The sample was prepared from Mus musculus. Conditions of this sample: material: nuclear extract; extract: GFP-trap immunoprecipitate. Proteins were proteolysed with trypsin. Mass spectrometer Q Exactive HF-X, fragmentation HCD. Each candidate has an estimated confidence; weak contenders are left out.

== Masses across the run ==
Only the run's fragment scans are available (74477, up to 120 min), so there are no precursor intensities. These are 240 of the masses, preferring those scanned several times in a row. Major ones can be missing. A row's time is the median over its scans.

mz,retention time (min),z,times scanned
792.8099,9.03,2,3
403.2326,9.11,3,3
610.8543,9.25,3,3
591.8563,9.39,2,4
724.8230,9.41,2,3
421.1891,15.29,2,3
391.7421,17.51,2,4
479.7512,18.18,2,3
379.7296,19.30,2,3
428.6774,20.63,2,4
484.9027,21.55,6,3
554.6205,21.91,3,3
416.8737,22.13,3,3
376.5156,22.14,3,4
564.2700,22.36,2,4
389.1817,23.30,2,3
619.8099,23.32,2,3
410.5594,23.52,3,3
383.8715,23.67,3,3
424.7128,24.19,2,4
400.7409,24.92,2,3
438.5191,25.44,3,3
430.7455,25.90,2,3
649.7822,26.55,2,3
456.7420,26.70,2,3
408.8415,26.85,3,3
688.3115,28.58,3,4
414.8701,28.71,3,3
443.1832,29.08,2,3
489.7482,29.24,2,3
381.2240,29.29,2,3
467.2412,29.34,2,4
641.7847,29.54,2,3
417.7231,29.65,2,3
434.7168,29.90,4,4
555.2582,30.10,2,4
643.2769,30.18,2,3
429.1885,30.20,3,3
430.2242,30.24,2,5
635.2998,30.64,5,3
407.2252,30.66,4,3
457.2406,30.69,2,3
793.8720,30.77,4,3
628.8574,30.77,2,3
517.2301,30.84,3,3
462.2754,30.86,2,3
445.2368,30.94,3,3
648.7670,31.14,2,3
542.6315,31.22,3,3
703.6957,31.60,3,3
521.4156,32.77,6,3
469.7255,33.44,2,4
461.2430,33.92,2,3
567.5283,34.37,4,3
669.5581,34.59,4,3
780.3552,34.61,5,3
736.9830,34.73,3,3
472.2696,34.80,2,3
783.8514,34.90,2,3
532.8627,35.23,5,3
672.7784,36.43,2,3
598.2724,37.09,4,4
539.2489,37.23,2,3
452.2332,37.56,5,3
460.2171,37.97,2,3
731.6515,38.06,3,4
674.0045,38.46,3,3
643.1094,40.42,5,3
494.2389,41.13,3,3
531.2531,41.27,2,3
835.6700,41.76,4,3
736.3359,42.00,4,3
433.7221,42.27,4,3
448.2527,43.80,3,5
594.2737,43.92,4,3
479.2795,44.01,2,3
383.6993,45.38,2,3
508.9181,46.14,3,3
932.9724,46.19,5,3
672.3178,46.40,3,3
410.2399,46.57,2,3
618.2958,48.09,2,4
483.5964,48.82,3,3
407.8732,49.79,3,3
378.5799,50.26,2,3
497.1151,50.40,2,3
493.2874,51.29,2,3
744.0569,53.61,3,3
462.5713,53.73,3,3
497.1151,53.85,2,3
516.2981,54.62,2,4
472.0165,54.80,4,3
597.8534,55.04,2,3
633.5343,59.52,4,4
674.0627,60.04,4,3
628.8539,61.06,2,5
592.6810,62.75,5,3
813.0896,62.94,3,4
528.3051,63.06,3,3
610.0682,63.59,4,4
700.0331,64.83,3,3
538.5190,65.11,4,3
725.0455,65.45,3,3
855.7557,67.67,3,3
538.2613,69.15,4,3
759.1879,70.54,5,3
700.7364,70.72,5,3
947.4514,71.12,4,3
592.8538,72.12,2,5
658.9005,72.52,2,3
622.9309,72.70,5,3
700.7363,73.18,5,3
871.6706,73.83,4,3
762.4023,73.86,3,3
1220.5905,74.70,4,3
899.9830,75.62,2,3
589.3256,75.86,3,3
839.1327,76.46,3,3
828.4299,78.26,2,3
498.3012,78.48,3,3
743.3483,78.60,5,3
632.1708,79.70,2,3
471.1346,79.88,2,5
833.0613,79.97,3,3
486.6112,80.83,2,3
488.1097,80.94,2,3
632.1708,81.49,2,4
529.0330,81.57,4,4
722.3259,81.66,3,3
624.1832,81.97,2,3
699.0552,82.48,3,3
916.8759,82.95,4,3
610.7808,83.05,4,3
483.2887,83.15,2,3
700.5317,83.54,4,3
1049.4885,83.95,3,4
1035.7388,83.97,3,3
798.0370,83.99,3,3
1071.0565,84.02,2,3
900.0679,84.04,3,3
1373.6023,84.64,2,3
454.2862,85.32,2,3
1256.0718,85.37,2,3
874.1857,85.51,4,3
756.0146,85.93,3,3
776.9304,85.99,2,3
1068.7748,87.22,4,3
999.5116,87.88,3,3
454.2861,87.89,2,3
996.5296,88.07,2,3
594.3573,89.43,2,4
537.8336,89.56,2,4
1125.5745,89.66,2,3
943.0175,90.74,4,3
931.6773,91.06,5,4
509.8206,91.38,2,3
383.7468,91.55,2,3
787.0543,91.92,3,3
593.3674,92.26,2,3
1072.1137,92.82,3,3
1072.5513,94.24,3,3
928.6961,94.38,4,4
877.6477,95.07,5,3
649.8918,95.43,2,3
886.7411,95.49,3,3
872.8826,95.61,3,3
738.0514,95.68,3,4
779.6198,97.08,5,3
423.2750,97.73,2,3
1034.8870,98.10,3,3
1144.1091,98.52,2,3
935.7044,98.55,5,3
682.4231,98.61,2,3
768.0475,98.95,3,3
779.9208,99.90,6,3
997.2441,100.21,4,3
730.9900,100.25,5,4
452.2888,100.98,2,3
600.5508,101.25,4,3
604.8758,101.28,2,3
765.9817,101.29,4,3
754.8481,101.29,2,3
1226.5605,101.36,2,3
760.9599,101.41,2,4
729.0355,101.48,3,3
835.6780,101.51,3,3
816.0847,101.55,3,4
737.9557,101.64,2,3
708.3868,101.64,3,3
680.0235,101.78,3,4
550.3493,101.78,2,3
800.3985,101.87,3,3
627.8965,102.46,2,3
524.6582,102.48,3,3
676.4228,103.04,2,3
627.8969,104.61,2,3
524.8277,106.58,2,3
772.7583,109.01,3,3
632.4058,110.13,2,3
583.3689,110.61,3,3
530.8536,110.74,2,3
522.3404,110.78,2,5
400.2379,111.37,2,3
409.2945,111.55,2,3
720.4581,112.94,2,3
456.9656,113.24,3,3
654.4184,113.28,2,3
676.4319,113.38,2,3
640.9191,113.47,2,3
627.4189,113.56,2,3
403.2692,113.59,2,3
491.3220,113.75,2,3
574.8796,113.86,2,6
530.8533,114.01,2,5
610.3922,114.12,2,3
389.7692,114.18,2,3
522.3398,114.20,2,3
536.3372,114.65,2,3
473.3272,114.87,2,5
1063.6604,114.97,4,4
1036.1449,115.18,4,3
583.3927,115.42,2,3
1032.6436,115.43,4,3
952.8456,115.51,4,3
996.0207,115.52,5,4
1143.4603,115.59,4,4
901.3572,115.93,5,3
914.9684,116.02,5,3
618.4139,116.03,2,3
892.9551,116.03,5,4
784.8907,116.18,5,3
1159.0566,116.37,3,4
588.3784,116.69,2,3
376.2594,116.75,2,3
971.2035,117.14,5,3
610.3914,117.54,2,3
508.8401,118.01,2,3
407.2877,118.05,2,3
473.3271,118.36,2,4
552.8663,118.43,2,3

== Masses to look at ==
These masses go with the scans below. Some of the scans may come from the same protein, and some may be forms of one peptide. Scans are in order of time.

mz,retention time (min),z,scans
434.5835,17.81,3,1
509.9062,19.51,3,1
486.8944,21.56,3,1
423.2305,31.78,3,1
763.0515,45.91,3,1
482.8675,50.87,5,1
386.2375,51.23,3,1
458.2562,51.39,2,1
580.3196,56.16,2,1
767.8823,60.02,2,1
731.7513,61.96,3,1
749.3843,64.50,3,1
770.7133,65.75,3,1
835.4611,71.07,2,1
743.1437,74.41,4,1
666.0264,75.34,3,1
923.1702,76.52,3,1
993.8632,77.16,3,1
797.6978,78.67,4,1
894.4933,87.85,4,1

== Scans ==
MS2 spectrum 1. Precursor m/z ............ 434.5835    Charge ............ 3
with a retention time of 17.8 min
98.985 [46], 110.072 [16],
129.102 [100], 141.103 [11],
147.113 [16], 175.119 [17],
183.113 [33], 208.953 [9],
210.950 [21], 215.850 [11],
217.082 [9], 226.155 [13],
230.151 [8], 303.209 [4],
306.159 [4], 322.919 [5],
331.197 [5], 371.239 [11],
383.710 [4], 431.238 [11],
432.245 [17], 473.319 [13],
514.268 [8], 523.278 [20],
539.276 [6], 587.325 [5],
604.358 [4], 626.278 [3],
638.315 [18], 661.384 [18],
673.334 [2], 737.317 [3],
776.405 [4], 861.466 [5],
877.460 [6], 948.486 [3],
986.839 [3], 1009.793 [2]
Ranked matches:
1. KKPATDGMAVRK | firm, 99%
From: Histone deacetylase complex subunit SAP130 (Sap130, Q8BIH0)
Interpreted peaks: 147.113: y1 | 303.209: y2 | 473.319: y4 | 604.358: y5 | 661.384: y6 | 331.197: y6++ | 776.405: y7 | 877.460: y8 | 948.486: y9 | 523.278: y10++ | 587.325: y11++ | 129.102: b2++ | 514.268: y10-H2O++ | 217.082: internal TD | 226.155: internal KP

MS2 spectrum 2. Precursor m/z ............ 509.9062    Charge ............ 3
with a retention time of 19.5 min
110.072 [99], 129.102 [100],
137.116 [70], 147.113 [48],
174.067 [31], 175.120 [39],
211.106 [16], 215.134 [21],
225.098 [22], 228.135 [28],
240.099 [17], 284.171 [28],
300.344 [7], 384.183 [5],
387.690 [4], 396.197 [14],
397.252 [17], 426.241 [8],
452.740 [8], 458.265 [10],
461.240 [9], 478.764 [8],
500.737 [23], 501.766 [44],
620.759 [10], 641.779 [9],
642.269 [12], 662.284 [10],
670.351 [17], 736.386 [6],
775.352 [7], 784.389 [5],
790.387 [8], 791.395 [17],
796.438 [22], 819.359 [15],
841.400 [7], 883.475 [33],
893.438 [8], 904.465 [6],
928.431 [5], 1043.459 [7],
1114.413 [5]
Ranked matches:
1. VQQEDSGNTGDIHK | firm, 99%
From: Protein TASOR (Tasor, Q69ZR9)
Interpreted peaks: 147.113: y1 | 284.171: y2 | 397.252: y3 | 670.351: y6 | 784.389: y7 | 841.400: y8 | 928.431: y9 | 1043.459: y10 | 228.135: b2 | 129.102: y1-H2O | 384.183: y7-NH3++ | 641.779: y12-H2O++ | 642.269: y12-NH3++ | 211.106: b2-NH3 | 1114.413: b11-NH3 | 110.072: H immonium

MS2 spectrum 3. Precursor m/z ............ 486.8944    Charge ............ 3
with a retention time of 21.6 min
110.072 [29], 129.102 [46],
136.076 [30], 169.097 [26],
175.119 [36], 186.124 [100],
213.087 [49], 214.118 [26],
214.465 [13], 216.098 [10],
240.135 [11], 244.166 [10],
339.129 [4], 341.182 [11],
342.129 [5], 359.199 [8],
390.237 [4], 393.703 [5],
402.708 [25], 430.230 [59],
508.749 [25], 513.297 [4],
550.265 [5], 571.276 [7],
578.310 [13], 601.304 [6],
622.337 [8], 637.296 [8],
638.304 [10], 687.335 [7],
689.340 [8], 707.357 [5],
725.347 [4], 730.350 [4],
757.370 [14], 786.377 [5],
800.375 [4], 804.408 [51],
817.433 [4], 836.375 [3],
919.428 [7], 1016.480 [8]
Ranked matches:
1. NVGGDPDPEDTKSK | good, 90%
From: Protein TASOR (Tasor, Q69ZR9)
Interpreted peaks: 578.310: y5 | 707.357: y6 | 804.408: y7 | 402.708: y7++ | 919.428: y8 | 1016.480: y9 | 508.749: y9++ | 214.118: b2 | 129.102: y1-H2O | 689.340: y6-H2O | 393.703: y7-H2O++ | 186.124: a2 | 342.129: internal DPE

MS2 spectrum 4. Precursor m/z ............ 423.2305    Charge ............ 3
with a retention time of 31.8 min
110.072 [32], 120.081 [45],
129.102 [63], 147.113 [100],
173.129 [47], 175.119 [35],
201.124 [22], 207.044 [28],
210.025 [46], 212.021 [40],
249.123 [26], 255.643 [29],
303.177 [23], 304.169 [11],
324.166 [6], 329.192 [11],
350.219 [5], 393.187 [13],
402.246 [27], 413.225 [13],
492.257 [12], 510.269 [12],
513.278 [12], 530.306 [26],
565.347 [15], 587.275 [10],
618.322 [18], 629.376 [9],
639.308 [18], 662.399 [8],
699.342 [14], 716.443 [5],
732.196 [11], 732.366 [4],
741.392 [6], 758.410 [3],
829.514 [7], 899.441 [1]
Ranked matches:
1. HSVSVEVQVQR | firm, 99%
From: Partitioning defective 3 homolog (Pard3, Q99NH2)
Interpreted peaks: 175.119: y1 | 303.177: y2 | 402.246: y3 | 530.306: y4 | 629.376: y5 | 758.410: y6 | 324.166: b3 | 510.269: b5 | 639.308: b6 | 513.278: y4-NH3 | 741.392: y6-NH3 | 393.187: b4-H2O | 492.257: b5-H2O | 110.072: H immonium

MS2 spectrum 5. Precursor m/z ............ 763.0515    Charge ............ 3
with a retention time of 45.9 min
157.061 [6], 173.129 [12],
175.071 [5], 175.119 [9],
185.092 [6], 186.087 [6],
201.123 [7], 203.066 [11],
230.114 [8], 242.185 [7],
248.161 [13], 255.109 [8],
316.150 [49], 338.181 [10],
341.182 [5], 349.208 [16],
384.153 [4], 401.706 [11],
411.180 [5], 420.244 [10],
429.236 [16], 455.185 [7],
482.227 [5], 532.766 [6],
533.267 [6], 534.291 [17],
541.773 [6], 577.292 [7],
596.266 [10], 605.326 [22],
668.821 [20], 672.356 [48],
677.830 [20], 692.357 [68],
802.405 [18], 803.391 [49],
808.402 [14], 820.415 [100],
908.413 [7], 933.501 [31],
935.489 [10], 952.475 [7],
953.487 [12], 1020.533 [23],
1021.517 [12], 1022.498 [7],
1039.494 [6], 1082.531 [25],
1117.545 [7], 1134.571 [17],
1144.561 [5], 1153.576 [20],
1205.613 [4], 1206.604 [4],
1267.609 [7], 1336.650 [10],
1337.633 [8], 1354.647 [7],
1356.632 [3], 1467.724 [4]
Ranked matches:
1. SDILKDPPSEANSIQSANATTK | firm, 99%
From: RING1 and YY1-binding protein (Rybp, Q8CCI5)
Interpreted peaks: 248.161: y2 | 349.208: y3 | 420.244: y4 | 534.291: y5 | 605.326: y6 | 692.357: y7 | 820.415: y8 | 933.501: y9 | 1020.533: y10 | 1134.571: y11 | 1205.613: y12 | 808.402: y16++ | 203.066: b2 | 316.150: b3 | 429.236: b4 | 672.356: b6 | 953.487: b9 | 1082.531: b10 | 541.773: b10++ | 1153.576: b11 | 577.292: b11++ | 1267.609: b12 | 1354.647: b13 | 677.830: b13++ | 1467.724: b14 | 802.405: y8-H2O | 803.391: y8-NH3 | 401.706: y8-H2O++ | 1117.545: y11-NH3 | 935.489: b9-H2O | 532.766: b10-H2O++ | 1336.650: b13-H2O | 1337.633: b13-NH3 | 668.821: b13-H2O++ | 175.071: a2 | 173.129: internal SI-CO | 185.092: internal PS | 186.087: internal AN | 201.123: internal SI | 242.185: internal LK | 341.182: internal KDP | 482.227: internal PPSEA | 596.266: internal PPSEAN | 533.267: b10-H2O++ iso1

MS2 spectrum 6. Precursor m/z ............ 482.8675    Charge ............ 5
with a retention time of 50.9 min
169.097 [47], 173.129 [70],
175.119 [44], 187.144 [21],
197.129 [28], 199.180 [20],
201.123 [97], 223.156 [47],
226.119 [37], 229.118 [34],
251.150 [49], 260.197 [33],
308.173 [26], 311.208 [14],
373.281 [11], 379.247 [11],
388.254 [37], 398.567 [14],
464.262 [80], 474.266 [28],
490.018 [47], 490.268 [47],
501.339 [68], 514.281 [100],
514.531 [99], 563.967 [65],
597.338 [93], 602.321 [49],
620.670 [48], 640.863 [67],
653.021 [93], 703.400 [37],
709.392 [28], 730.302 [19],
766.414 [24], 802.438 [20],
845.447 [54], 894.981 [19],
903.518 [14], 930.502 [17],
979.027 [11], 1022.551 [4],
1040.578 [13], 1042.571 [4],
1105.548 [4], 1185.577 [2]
Ranked matches:
1. GVSLPPAVSANHSHAAAALASLGRR | good, 90%
From: Protein TASOR (Tasor, Q69ZR9)
Interpreted peaks: 175.119: y1 | 398.567: y12+++ | 640.863: y13++ | 709.392: y14++ | 766.414: y15++ | 845.447: y17++ | 563.967: y17+++ | 894.981: y18++ | 930.502: y19++ | 620.670: y19+++ | 979.027: y20++ | 653.021: y20+++ | 226.119: b3-H2O
Another precursor seems to contribute: HIGVGMYQHDVSQTLLK [z=4] - 251.150: b2 | 260.197: y2 | 308.173: b3 | 373.281: y3 | 464.262: b5 | 903.518: y8 | 1040.578: y9

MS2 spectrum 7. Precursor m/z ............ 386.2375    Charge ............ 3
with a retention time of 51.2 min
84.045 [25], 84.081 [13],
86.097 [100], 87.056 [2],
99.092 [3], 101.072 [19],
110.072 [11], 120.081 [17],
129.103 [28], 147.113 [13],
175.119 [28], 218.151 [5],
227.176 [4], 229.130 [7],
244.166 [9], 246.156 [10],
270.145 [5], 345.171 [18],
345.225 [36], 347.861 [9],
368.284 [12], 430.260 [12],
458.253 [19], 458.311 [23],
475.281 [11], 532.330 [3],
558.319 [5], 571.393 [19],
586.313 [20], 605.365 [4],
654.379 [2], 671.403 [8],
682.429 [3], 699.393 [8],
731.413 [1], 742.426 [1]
Ranked matches:
1. RGMIQLIVAR | firm, 99%
From: Partitioning defective 3 homolog (Pard3, Q99NH2)
Interpreted peaks: 175.119: y1 | 246.156: y2 | 345.225: y3 | 458.311: y4 | 571.393: y5 | 345.171: b3 | 458.253: b4 | 586.313: b5 | 699.393: b6 | 229.130: y2-NH3 | 682.429: y6-NH3 | 430.260: a4 | 558.319: a5 | 671.403: a6 | 227.176: internal LI | 84.045: Q-NH3 immonium | 86.097: L/I immonium | 101.072: Q immonium

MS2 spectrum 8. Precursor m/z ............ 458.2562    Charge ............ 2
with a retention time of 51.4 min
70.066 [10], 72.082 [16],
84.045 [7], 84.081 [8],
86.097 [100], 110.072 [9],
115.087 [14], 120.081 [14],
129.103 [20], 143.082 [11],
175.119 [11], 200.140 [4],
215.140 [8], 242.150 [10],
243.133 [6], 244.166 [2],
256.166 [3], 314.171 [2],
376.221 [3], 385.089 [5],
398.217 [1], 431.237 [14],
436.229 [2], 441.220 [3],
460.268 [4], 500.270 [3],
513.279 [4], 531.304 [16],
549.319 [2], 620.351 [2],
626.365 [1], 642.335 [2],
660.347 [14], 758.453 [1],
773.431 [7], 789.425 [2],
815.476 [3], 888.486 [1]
Ranked matches:
1. AALEAWVR | firm, 99%
From: Dead end protein homolog 1 (Dnd1, Q6VY05)
Interpreted peaks: 175.119: y1 | 460.268: y3 | 531.304: y4 | 660.347: y5 | 773.431: y6 | 143.082: b2 | 256.166: b3 | 115.087: a2 | 215.140: internal LE-CO | 243.133: internal LE | 314.171: internal ALE | 72.082: V immonium | 84.045: E-H2O immonium | 86.097: L/I immonium
Another precursor seems to contribute: AGLLQVYIHTQK [z=3] - 242.150: b3 | 376.221: y3 | 513.279: y4 | 626.365: y5 | 789.425: y6

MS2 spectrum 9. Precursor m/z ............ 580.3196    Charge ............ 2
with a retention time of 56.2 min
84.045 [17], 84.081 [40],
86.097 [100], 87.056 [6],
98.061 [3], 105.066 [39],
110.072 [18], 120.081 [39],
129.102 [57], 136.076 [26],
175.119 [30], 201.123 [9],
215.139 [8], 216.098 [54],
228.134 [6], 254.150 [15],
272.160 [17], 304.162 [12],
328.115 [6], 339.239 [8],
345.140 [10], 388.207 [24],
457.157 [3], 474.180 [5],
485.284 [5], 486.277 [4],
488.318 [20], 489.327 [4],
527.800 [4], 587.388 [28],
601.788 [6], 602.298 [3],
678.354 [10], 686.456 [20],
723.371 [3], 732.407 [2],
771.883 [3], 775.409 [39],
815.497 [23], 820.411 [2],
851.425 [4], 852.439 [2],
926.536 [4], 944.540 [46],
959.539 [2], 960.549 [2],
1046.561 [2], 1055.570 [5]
Ranked matches:
1. SQEEVVSLLR | firm, 99%
From: Partitioning defective 3 homolog (Pard3, Q99NH2)
Interpreted peaks: 175.119: y1 | 488.318: y4 | 587.388: y5 | 686.456: y6 | 815.497: y7 | 944.540: y8 | 216.098: b2 | 345.140: b3 | 474.180: b4 | 926.536: y8-H2O | 1055.570: y9-NH3 | 527.800: y9-H2O++ | 328.115: b3-NH3 | 457.157: b4-NH3 | 201.123: internal SL | 84.045: E-H2O immonium | 86.097: L/I immonium

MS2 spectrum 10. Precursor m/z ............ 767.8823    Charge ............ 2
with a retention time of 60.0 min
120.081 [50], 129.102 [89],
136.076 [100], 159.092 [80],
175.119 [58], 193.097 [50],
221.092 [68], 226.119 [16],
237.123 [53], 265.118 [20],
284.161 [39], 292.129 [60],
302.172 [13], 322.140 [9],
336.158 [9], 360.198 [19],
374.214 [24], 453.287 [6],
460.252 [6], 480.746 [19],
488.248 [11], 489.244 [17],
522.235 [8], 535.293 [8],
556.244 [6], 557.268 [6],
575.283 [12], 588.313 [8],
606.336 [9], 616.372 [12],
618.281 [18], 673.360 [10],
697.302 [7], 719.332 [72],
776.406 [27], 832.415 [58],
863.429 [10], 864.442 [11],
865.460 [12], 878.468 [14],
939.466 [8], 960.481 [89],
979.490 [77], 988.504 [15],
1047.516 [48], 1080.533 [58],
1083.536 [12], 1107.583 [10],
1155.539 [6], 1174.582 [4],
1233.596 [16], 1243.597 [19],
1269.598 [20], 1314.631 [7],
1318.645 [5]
Ranked matches:
1. TSLWSPGAEAGTMVK | good, 90%
From: Dead end protein homolog 1 (Dnd1, Q6VY05)
Interpreted peaks: 535.293: y5 | 606.336: y6 | 863.429: y9 | 960.481: y10 | 480.746: y10++ | 1047.516: y11 | 1233.596: y12 | 302.172: b3 | 488.248: b4 | 575.283: b5 | 129.102: y1-H2O | 360.198: y3-NH3 | 588.313: y6-H2O | 284.161: b3-H2O | 557.268: b5-H2O | 226.119: internal PGA | 159.092: W immonium

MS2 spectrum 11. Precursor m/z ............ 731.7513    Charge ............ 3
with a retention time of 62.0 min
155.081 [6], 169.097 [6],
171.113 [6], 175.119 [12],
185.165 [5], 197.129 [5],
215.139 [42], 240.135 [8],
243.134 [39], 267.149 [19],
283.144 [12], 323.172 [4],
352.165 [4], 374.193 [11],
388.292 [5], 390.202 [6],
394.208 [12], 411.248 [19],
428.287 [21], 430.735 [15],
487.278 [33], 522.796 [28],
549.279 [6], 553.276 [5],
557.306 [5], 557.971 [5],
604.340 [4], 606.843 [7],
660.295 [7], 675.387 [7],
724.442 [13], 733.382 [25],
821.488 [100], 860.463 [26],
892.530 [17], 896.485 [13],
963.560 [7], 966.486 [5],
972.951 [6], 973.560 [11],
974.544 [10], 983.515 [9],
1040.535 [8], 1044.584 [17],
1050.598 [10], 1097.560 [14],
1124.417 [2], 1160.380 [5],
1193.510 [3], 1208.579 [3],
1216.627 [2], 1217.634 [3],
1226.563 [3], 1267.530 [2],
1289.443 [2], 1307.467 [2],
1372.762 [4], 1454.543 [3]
Ranked matches:
1. SLHSAGPPLLAVSAAPPAQPLAK | firm, 99%
From: Bromodomain-containing protein 2 (Brd2, Q7JJ13)
Interpreted peaks: 428.287: y4 | 724.442: y7 | 821.488: y8 | 411.248: y8++ | 892.530: y9 | 963.560: y10 | 1050.598: y11 | 553.276: b6 | 374.193: b8++ | 860.463: b9 | 430.735: b9++ | 487.278: b10++ | 1044.584: b11 | 522.796: b11++ | 1372.762: b15 | 606.843: b13-H2O++ | 155.081: internal GP | 169.097: internal AP | 171.113: internal AV | 240.135: internal AAP | 323.172: internal AGPP | 394.208: internal PPAQ
Another precursor seems to contribute: LEFFGFEDHDETGGDEGGSGSSNYKIK [z=4] - 243.134: b2 | 388.292: y3 | 390.202: b3 | 896.485: y8 | 983.515: y9 | 1040.535: y10 | 1097.560: y11

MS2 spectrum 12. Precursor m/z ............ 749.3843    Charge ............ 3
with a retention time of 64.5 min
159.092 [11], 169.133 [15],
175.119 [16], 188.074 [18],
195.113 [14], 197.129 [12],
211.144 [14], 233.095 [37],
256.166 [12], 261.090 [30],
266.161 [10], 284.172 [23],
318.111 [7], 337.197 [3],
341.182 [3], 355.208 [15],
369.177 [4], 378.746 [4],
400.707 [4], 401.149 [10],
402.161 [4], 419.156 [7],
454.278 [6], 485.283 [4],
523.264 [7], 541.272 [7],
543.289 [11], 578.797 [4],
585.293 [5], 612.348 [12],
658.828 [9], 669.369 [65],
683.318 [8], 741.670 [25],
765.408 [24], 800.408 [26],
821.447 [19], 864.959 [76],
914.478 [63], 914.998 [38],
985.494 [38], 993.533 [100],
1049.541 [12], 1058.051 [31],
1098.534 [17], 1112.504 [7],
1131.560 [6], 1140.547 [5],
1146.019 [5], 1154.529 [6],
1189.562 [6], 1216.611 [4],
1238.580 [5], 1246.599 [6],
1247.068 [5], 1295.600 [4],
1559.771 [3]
Ranked matches:
1. MEGTVSLLVFRQEEAFHPR | firm, 99%
From: Partitioning defective 3 homolog (Pard3, Q99NH2)
Interpreted peaks: 175.119: y1 | 585.293: y9++ | 658.828: y10++ | 821.447: y13++ | 864.959: y14++ | 993.533: y17++ | 1058.051: y18++ | 261.090: b2 | 318.111: b3 | 419.156: b4 | 1049.541: y18-NH3++ | 401.149: b4-H2O | 233.095: a2

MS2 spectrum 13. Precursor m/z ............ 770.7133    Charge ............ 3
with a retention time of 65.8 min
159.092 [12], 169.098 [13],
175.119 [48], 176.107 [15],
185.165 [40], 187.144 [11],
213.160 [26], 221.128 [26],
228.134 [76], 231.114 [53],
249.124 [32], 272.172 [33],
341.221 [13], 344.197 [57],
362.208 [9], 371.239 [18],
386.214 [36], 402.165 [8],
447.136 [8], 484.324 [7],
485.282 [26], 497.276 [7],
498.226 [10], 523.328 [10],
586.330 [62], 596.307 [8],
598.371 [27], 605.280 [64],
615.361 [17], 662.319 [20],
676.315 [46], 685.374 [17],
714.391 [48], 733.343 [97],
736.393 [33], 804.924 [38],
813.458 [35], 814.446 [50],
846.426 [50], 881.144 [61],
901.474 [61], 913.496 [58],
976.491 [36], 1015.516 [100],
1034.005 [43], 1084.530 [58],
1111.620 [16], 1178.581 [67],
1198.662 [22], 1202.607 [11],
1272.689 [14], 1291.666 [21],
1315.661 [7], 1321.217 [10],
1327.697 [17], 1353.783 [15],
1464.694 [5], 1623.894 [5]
Ranked matches:
1. AATDDDLHRINELIQGNMQR | firm, 99%
From: Histone deacetylase complex subunit SAP130 (Sap130, Q8BIH0)
Interpreted peaks: 175.119: y1 | 605.280: y5 | 733.343: y6 | 846.426: y7 | 1202.607: y10 | 736.393: y12++ | 804.924: y13++ | 976.491: y16++ | 1034.005: y17++ | 1084.530: y18++ | 498.226: b9++ | 676.315: b12++ | 1464.694: b13 | 447.136: internal TDDD
Another precursor seems to contribute: FTLYNSTDLVNPR [z=2] - 249.124: b2 | 272.172: y2 | 362.208: b3 | 386.214: y3 | 485.282: y4 | 598.371: y5 | 814.446: y7 | 901.474: y8 | 1015.516: y9 | 1178.581: y10 | 1291.666: y11

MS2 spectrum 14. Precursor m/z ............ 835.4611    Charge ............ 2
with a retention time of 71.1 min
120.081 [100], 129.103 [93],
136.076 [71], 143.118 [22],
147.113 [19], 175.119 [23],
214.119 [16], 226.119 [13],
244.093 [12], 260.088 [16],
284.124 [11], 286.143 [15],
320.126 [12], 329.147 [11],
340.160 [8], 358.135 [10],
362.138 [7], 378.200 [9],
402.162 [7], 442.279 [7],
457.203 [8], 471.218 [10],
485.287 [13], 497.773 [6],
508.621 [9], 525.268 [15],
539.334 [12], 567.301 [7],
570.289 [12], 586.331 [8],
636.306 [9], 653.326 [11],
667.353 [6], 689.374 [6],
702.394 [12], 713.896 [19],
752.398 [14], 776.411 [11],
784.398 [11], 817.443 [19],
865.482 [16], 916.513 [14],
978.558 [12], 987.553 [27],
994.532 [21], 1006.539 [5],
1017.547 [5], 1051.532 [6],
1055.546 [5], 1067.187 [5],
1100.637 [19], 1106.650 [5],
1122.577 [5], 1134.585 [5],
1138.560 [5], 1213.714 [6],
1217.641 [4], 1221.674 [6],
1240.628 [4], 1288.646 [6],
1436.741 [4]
Ranked matches:
1. VNDQLIAVNGESLLGK | firm, 99%
From: Partitioning defective 3 homolog (Pard3, Q99NH2)
Interpreted peaks: 147.113: y1 | 817.443: y8 | 916.513: y9 | 987.553: y10 | 1100.637: y11 | 1213.714: y12 | 214.119: b2 | 329.147: b3 | 457.203: b4 | 570.289: b5 | 1240.628: b12 | 129.103: y1-H2O | 1006.539: b10-H2O

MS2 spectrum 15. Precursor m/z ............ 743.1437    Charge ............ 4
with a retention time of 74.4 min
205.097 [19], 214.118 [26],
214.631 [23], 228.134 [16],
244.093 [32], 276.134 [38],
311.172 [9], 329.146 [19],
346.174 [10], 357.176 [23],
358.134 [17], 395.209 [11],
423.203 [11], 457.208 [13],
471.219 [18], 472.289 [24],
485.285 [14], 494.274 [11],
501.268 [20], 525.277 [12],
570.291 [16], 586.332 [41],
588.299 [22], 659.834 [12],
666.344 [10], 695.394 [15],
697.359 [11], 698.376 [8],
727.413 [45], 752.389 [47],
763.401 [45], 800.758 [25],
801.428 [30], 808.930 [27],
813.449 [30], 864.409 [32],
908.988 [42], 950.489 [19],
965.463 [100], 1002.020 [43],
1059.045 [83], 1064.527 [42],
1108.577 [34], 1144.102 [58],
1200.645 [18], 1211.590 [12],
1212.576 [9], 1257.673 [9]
Compared with scan 14, the neutral mass is about 1299.64 Da heavier. Shared peaks include scan 14's b2, b3, b4 and b5.
Ranked matches:
1. VNDQLIAVNGESLLGKANQEAMETLRR | good, 90%
From: Partitioning defective 3 homolog (Pard3, Q99NH2)
Interpreted peaks: 659.834: y11++ | 752.389: y13++ | 808.930: y14++ | 908.988: y16++ | 1002.020: y18++ | 1059.045: y19++ | 1108.577: y20++ | 1144.102: y21++ | 1200.645: y22++ | 800.758: y22+++ | 214.118: b2 | 329.146: b3 | 457.208: b4 | 570.291: b5 | 666.344: b6-NH3 | 950.489: b9-NH3 | 357.176: internal DQL | 358.134: internal NDQ | 471.219: internal NDQL

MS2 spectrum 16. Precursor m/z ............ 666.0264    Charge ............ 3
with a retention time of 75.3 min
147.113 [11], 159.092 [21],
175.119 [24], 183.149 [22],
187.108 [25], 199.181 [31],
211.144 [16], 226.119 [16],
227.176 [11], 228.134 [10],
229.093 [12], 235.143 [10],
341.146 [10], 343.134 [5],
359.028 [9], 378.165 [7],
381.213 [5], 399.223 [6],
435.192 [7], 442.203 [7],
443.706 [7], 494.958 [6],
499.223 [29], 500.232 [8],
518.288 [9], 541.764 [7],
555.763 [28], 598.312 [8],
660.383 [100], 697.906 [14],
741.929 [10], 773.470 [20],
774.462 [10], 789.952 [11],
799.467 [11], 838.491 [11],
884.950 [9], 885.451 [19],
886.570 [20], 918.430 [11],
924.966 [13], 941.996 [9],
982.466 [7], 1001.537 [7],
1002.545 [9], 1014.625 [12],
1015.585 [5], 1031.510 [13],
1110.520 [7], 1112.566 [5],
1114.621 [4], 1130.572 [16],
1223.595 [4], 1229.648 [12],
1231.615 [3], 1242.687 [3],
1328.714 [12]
Ranked matches:
1. LPQDVYEHQLIPLFQR | good, 90%
From: Dead end protein homolog 1 (Dnd1, Q6VY05)
Interpreted peaks: 175.119: y1 | 660.383: y5 | 773.470: y6 | 1014.625: y8 | 941.996: y15++ | 211.144: b2 | 982.466: b8 | 1110.520: b9 | 555.763: b9++ | 1223.595: b10 | 884.950: y14-NH3++ | 183.149: a2 | 341.146: internal PQD | 378.165: internal DVY | 885.451: y14-NH3++ iso1

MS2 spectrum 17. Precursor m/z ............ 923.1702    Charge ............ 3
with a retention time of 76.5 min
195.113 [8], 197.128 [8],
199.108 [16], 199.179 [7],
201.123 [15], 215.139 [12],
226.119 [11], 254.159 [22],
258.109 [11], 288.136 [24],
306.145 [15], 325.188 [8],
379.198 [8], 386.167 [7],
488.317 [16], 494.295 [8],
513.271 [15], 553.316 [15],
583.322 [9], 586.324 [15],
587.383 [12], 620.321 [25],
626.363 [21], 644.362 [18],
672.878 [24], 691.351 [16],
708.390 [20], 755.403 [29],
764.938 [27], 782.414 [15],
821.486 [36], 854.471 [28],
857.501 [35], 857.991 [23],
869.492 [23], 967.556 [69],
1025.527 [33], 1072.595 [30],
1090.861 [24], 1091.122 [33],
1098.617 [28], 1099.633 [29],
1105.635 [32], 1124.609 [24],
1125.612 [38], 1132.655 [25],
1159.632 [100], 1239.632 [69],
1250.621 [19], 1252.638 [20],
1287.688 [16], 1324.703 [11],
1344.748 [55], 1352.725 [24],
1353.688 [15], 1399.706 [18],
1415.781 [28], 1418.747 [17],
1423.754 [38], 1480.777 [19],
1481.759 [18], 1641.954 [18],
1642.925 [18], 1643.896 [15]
Ranked matches:
1. AGDRLIEVNGVDLAGKSQEEVVSLLR | firm, 99%
From: Partitioning defective 3 homolog (Pard3, Q99NH2)
Interpreted peaks: 488.317: y4 | 587.383: y5 | 1072.595: y9 | 1159.632: y10 | 644.362: y11++ | 1344.748: y12 | 672.878: y12++ | 1415.781: y13 | 708.390: y13++ | 764.938: y14++ | 1643.896: y15 | 513.271: b5 | 626.363: b6 | 755.403: b7 | 854.471: b8 | 1025.527: b10 | 1124.609: b11 | 1239.632: b12 | 620.321: b12++ | 1352.725: b13 | 1423.754: b14 | 1480.777: b15 | 201.123: internal SL | 258.109: internal QE | 386.167: internal NGVD

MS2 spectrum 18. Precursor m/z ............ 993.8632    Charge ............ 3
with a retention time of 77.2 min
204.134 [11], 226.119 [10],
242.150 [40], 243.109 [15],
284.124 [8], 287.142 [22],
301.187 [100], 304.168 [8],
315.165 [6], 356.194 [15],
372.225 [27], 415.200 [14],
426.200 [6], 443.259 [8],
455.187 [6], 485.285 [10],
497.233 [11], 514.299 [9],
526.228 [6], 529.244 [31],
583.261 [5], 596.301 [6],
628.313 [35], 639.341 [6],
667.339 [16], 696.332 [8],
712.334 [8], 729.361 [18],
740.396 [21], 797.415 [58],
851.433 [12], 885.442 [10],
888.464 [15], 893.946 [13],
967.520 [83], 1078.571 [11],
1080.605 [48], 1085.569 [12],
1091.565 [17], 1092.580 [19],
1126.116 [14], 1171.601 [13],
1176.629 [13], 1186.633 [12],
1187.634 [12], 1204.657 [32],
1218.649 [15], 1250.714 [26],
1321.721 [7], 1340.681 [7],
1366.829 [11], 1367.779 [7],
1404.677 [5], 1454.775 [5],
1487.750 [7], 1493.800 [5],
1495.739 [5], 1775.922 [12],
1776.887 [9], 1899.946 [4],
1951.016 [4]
Ranked matches:
1. [Acetyl]-MLQNVTPHKLPGEGNAGLLGLGPEAAAPGK | firm, 99%
From: Bromodomain-containing protein 2 (Brd2, Q7JJ13)
Interpreted peaks: 204.134: y2 | 301.187: y3 | 372.225: y4 | 443.259: y5 | 514.299: y6 | 740.396: y8 | 797.415: y9 | 967.520: y11 | 1080.605: y12 | 1250.714: y14 | 1775.922: y20 | 888.464: y20++ | 1126.116: y24++ | 1176.629: y25++ | 287.142: b2 | 415.200: b3 | 529.244: b4 | 628.313: b5 | 729.361: b6 | 1091.565: b9 | 1204.657: b10 | 1487.750: b13 | 893.946: b17++ | 1899.946: b18 | 712.334: b6-NH3 | 1186.633: b10-H2O | 1187.634: b10-NH3 | 885.442: b17-NH3++ | 226.119: internal APG | 242.150: internal LQ | 243.109: internal QN | 284.124: internal PGE | 315.165: internal NVT | 356.194: internal LQN | 455.187: internal PGEGN | 526.228: internal PGEGNA

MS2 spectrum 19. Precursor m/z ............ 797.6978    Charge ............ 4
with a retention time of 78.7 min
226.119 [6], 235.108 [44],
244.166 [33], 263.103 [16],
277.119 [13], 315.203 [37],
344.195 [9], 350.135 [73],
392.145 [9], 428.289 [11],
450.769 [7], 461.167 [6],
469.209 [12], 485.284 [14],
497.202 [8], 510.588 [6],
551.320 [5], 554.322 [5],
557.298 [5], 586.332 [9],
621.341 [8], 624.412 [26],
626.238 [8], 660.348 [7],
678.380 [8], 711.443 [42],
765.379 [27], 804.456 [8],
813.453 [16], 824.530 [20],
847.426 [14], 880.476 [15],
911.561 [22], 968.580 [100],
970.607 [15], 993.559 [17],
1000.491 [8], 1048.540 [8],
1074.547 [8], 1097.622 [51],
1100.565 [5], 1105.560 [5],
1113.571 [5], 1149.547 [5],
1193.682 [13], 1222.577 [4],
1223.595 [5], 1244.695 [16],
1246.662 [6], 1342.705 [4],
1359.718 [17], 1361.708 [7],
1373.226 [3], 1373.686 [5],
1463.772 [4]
Ranked matches:
1. LKNVDRSTAQQLAVTVGNVTVIITDFKEK | good, 90%
From: RING1 and YY1-binding protein (Rybp, Q8CCI5)
Interpreted peaks: 551.320: y4 | 880.476: y7 | 993.559: y8 | 1193.682: y10 | 813.453: b7 | 557.298: b10++ | 621.341: b11++ | 804.456: b15-H2O++

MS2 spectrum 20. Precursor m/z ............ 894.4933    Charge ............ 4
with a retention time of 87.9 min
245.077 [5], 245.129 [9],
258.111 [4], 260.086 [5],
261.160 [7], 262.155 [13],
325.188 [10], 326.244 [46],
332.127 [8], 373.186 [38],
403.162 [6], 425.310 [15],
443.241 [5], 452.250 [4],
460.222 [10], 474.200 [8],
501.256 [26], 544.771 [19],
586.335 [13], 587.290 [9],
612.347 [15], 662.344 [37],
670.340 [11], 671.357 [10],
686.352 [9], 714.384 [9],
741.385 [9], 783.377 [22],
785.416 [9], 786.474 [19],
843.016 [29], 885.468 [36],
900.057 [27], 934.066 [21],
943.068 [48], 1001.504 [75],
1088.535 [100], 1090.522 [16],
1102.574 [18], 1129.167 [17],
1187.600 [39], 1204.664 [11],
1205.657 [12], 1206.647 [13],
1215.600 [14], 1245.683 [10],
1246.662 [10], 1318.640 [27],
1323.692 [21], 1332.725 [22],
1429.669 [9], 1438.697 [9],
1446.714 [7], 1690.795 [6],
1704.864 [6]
Ranked matches:
1. LVLVKPLGDRGYLFLLSPFQMVSPYEHQTVK | good, 90%
From: Protein TASOR (Tasor, Q69ZR9)
Interpreted peaks: 612.347: y5 | 741.385: y6 | 1001.504: y8 | 501.256: y8++ | 1088.535: y9 | 544.771: y9++ | 1187.600: y10 | 1318.640: y11 | 1446.714: y12 | 1690.795: y14 | 326.244: b3 | 425.310: b4 | 786.474: b14++ | 843.016: b15++ | 943.068: b17++ | 1129.167: b20++ | 1429.669: y12-NH3 | 934.066: b17-H2O++ | 245.129: internal PF | 261.160: internal LF | 373.186: internal PFQ | 460.222: internal SPFQ

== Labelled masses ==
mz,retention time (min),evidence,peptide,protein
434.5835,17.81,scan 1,KKPATDGMAVRK,Sap130
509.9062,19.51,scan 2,VQQEDSGNTGDIHK,Tasor
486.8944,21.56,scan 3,NVGGDPDPEDTKSK,Tasor
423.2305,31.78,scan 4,HSVSVEVQVQR,Pard3
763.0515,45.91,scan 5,SDILKDPPSEANSIQSANATTK,Rybp
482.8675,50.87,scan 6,GVSLPPAVSANHSHAAAALASLGRR,Tasor
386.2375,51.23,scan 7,RGMIQLIVAR,Pard3
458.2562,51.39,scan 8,AALEAWVR,Dnd1
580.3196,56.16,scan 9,SQEEVVSLLR,Pard3
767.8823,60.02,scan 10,TSLWSPGAEAGTMVK,Dnd1
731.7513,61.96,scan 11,SLHSAGPPLLAVSAAPPAQPLAK,Brd2
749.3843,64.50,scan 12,MEGTVSLLVFRQEEAFHPR,Pard3
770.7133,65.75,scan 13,AATDDDLHRINELIQGNMQR,Sap130
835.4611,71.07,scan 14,VNDQLIAVNGESLLGK,Pard3
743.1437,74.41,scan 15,VNDQLIAVNGESLLGKANQEAMETLRR,Pard3
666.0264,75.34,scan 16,LPQDVYEHQLIPLFQR,Dnd1
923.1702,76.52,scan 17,AGDRLIEVNGVDLAGKSQEEVVSLLR,Pard3
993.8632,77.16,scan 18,[Acetyl]-MLQNVTPHKLPGEGNAGLLGLGPEAAAPGK,Brd2
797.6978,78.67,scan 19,LKNVDRSTAQQLAVTVGNVTVIITDFKEK,Rybp
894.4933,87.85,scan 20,LVLVKPLGDRGYLFLLSPFQMVSPYEHQTVK,Tasor

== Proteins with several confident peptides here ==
- Scans 1 and 13: 2 peptides of Histone deacetylase complex subunit SAP130 (Sap130, Q8BIH0). These scans cover residues 647-658 and 991-1010 of its 1057 residues.
- Scans 2, 3, 6 and 20: 4 peptides of Protein TASOR (Tasor, Q69ZR9). These scans cover residues 451-481, 689-702, 750-763 and 1051-1075 of its 1610 residues.
- Scans 4, 7, 9, 12, 14, 15 and 17: 7 peptides of Partitioning defective 3 homolog (Pard3, Q99NH2). These scans cover residues 507-532, 536-554, 638-664, 673-682 and 1189-1199 of its 1333 residues.
- Scans 5 and 19: 2 peptides of RING1 and YY1-binding protein (Rybp, Q8CCI5). These scans cover residues 115-136 and 148-176 of its 228 residues.
- Scans 8, 10 and 16: 3 peptides of Dead end protein homolog 1 (Dnd1, Q6VY05). These scans cover residues 20-27, 65-80 and 337-351 of its 352 residues.
- Scans 11 and 18: 2 peptides of Bromodomain-containing protein 2 (Brd2, Q7JJ13). These scans cover residues 1-30 and 252-274 of its 798 residues.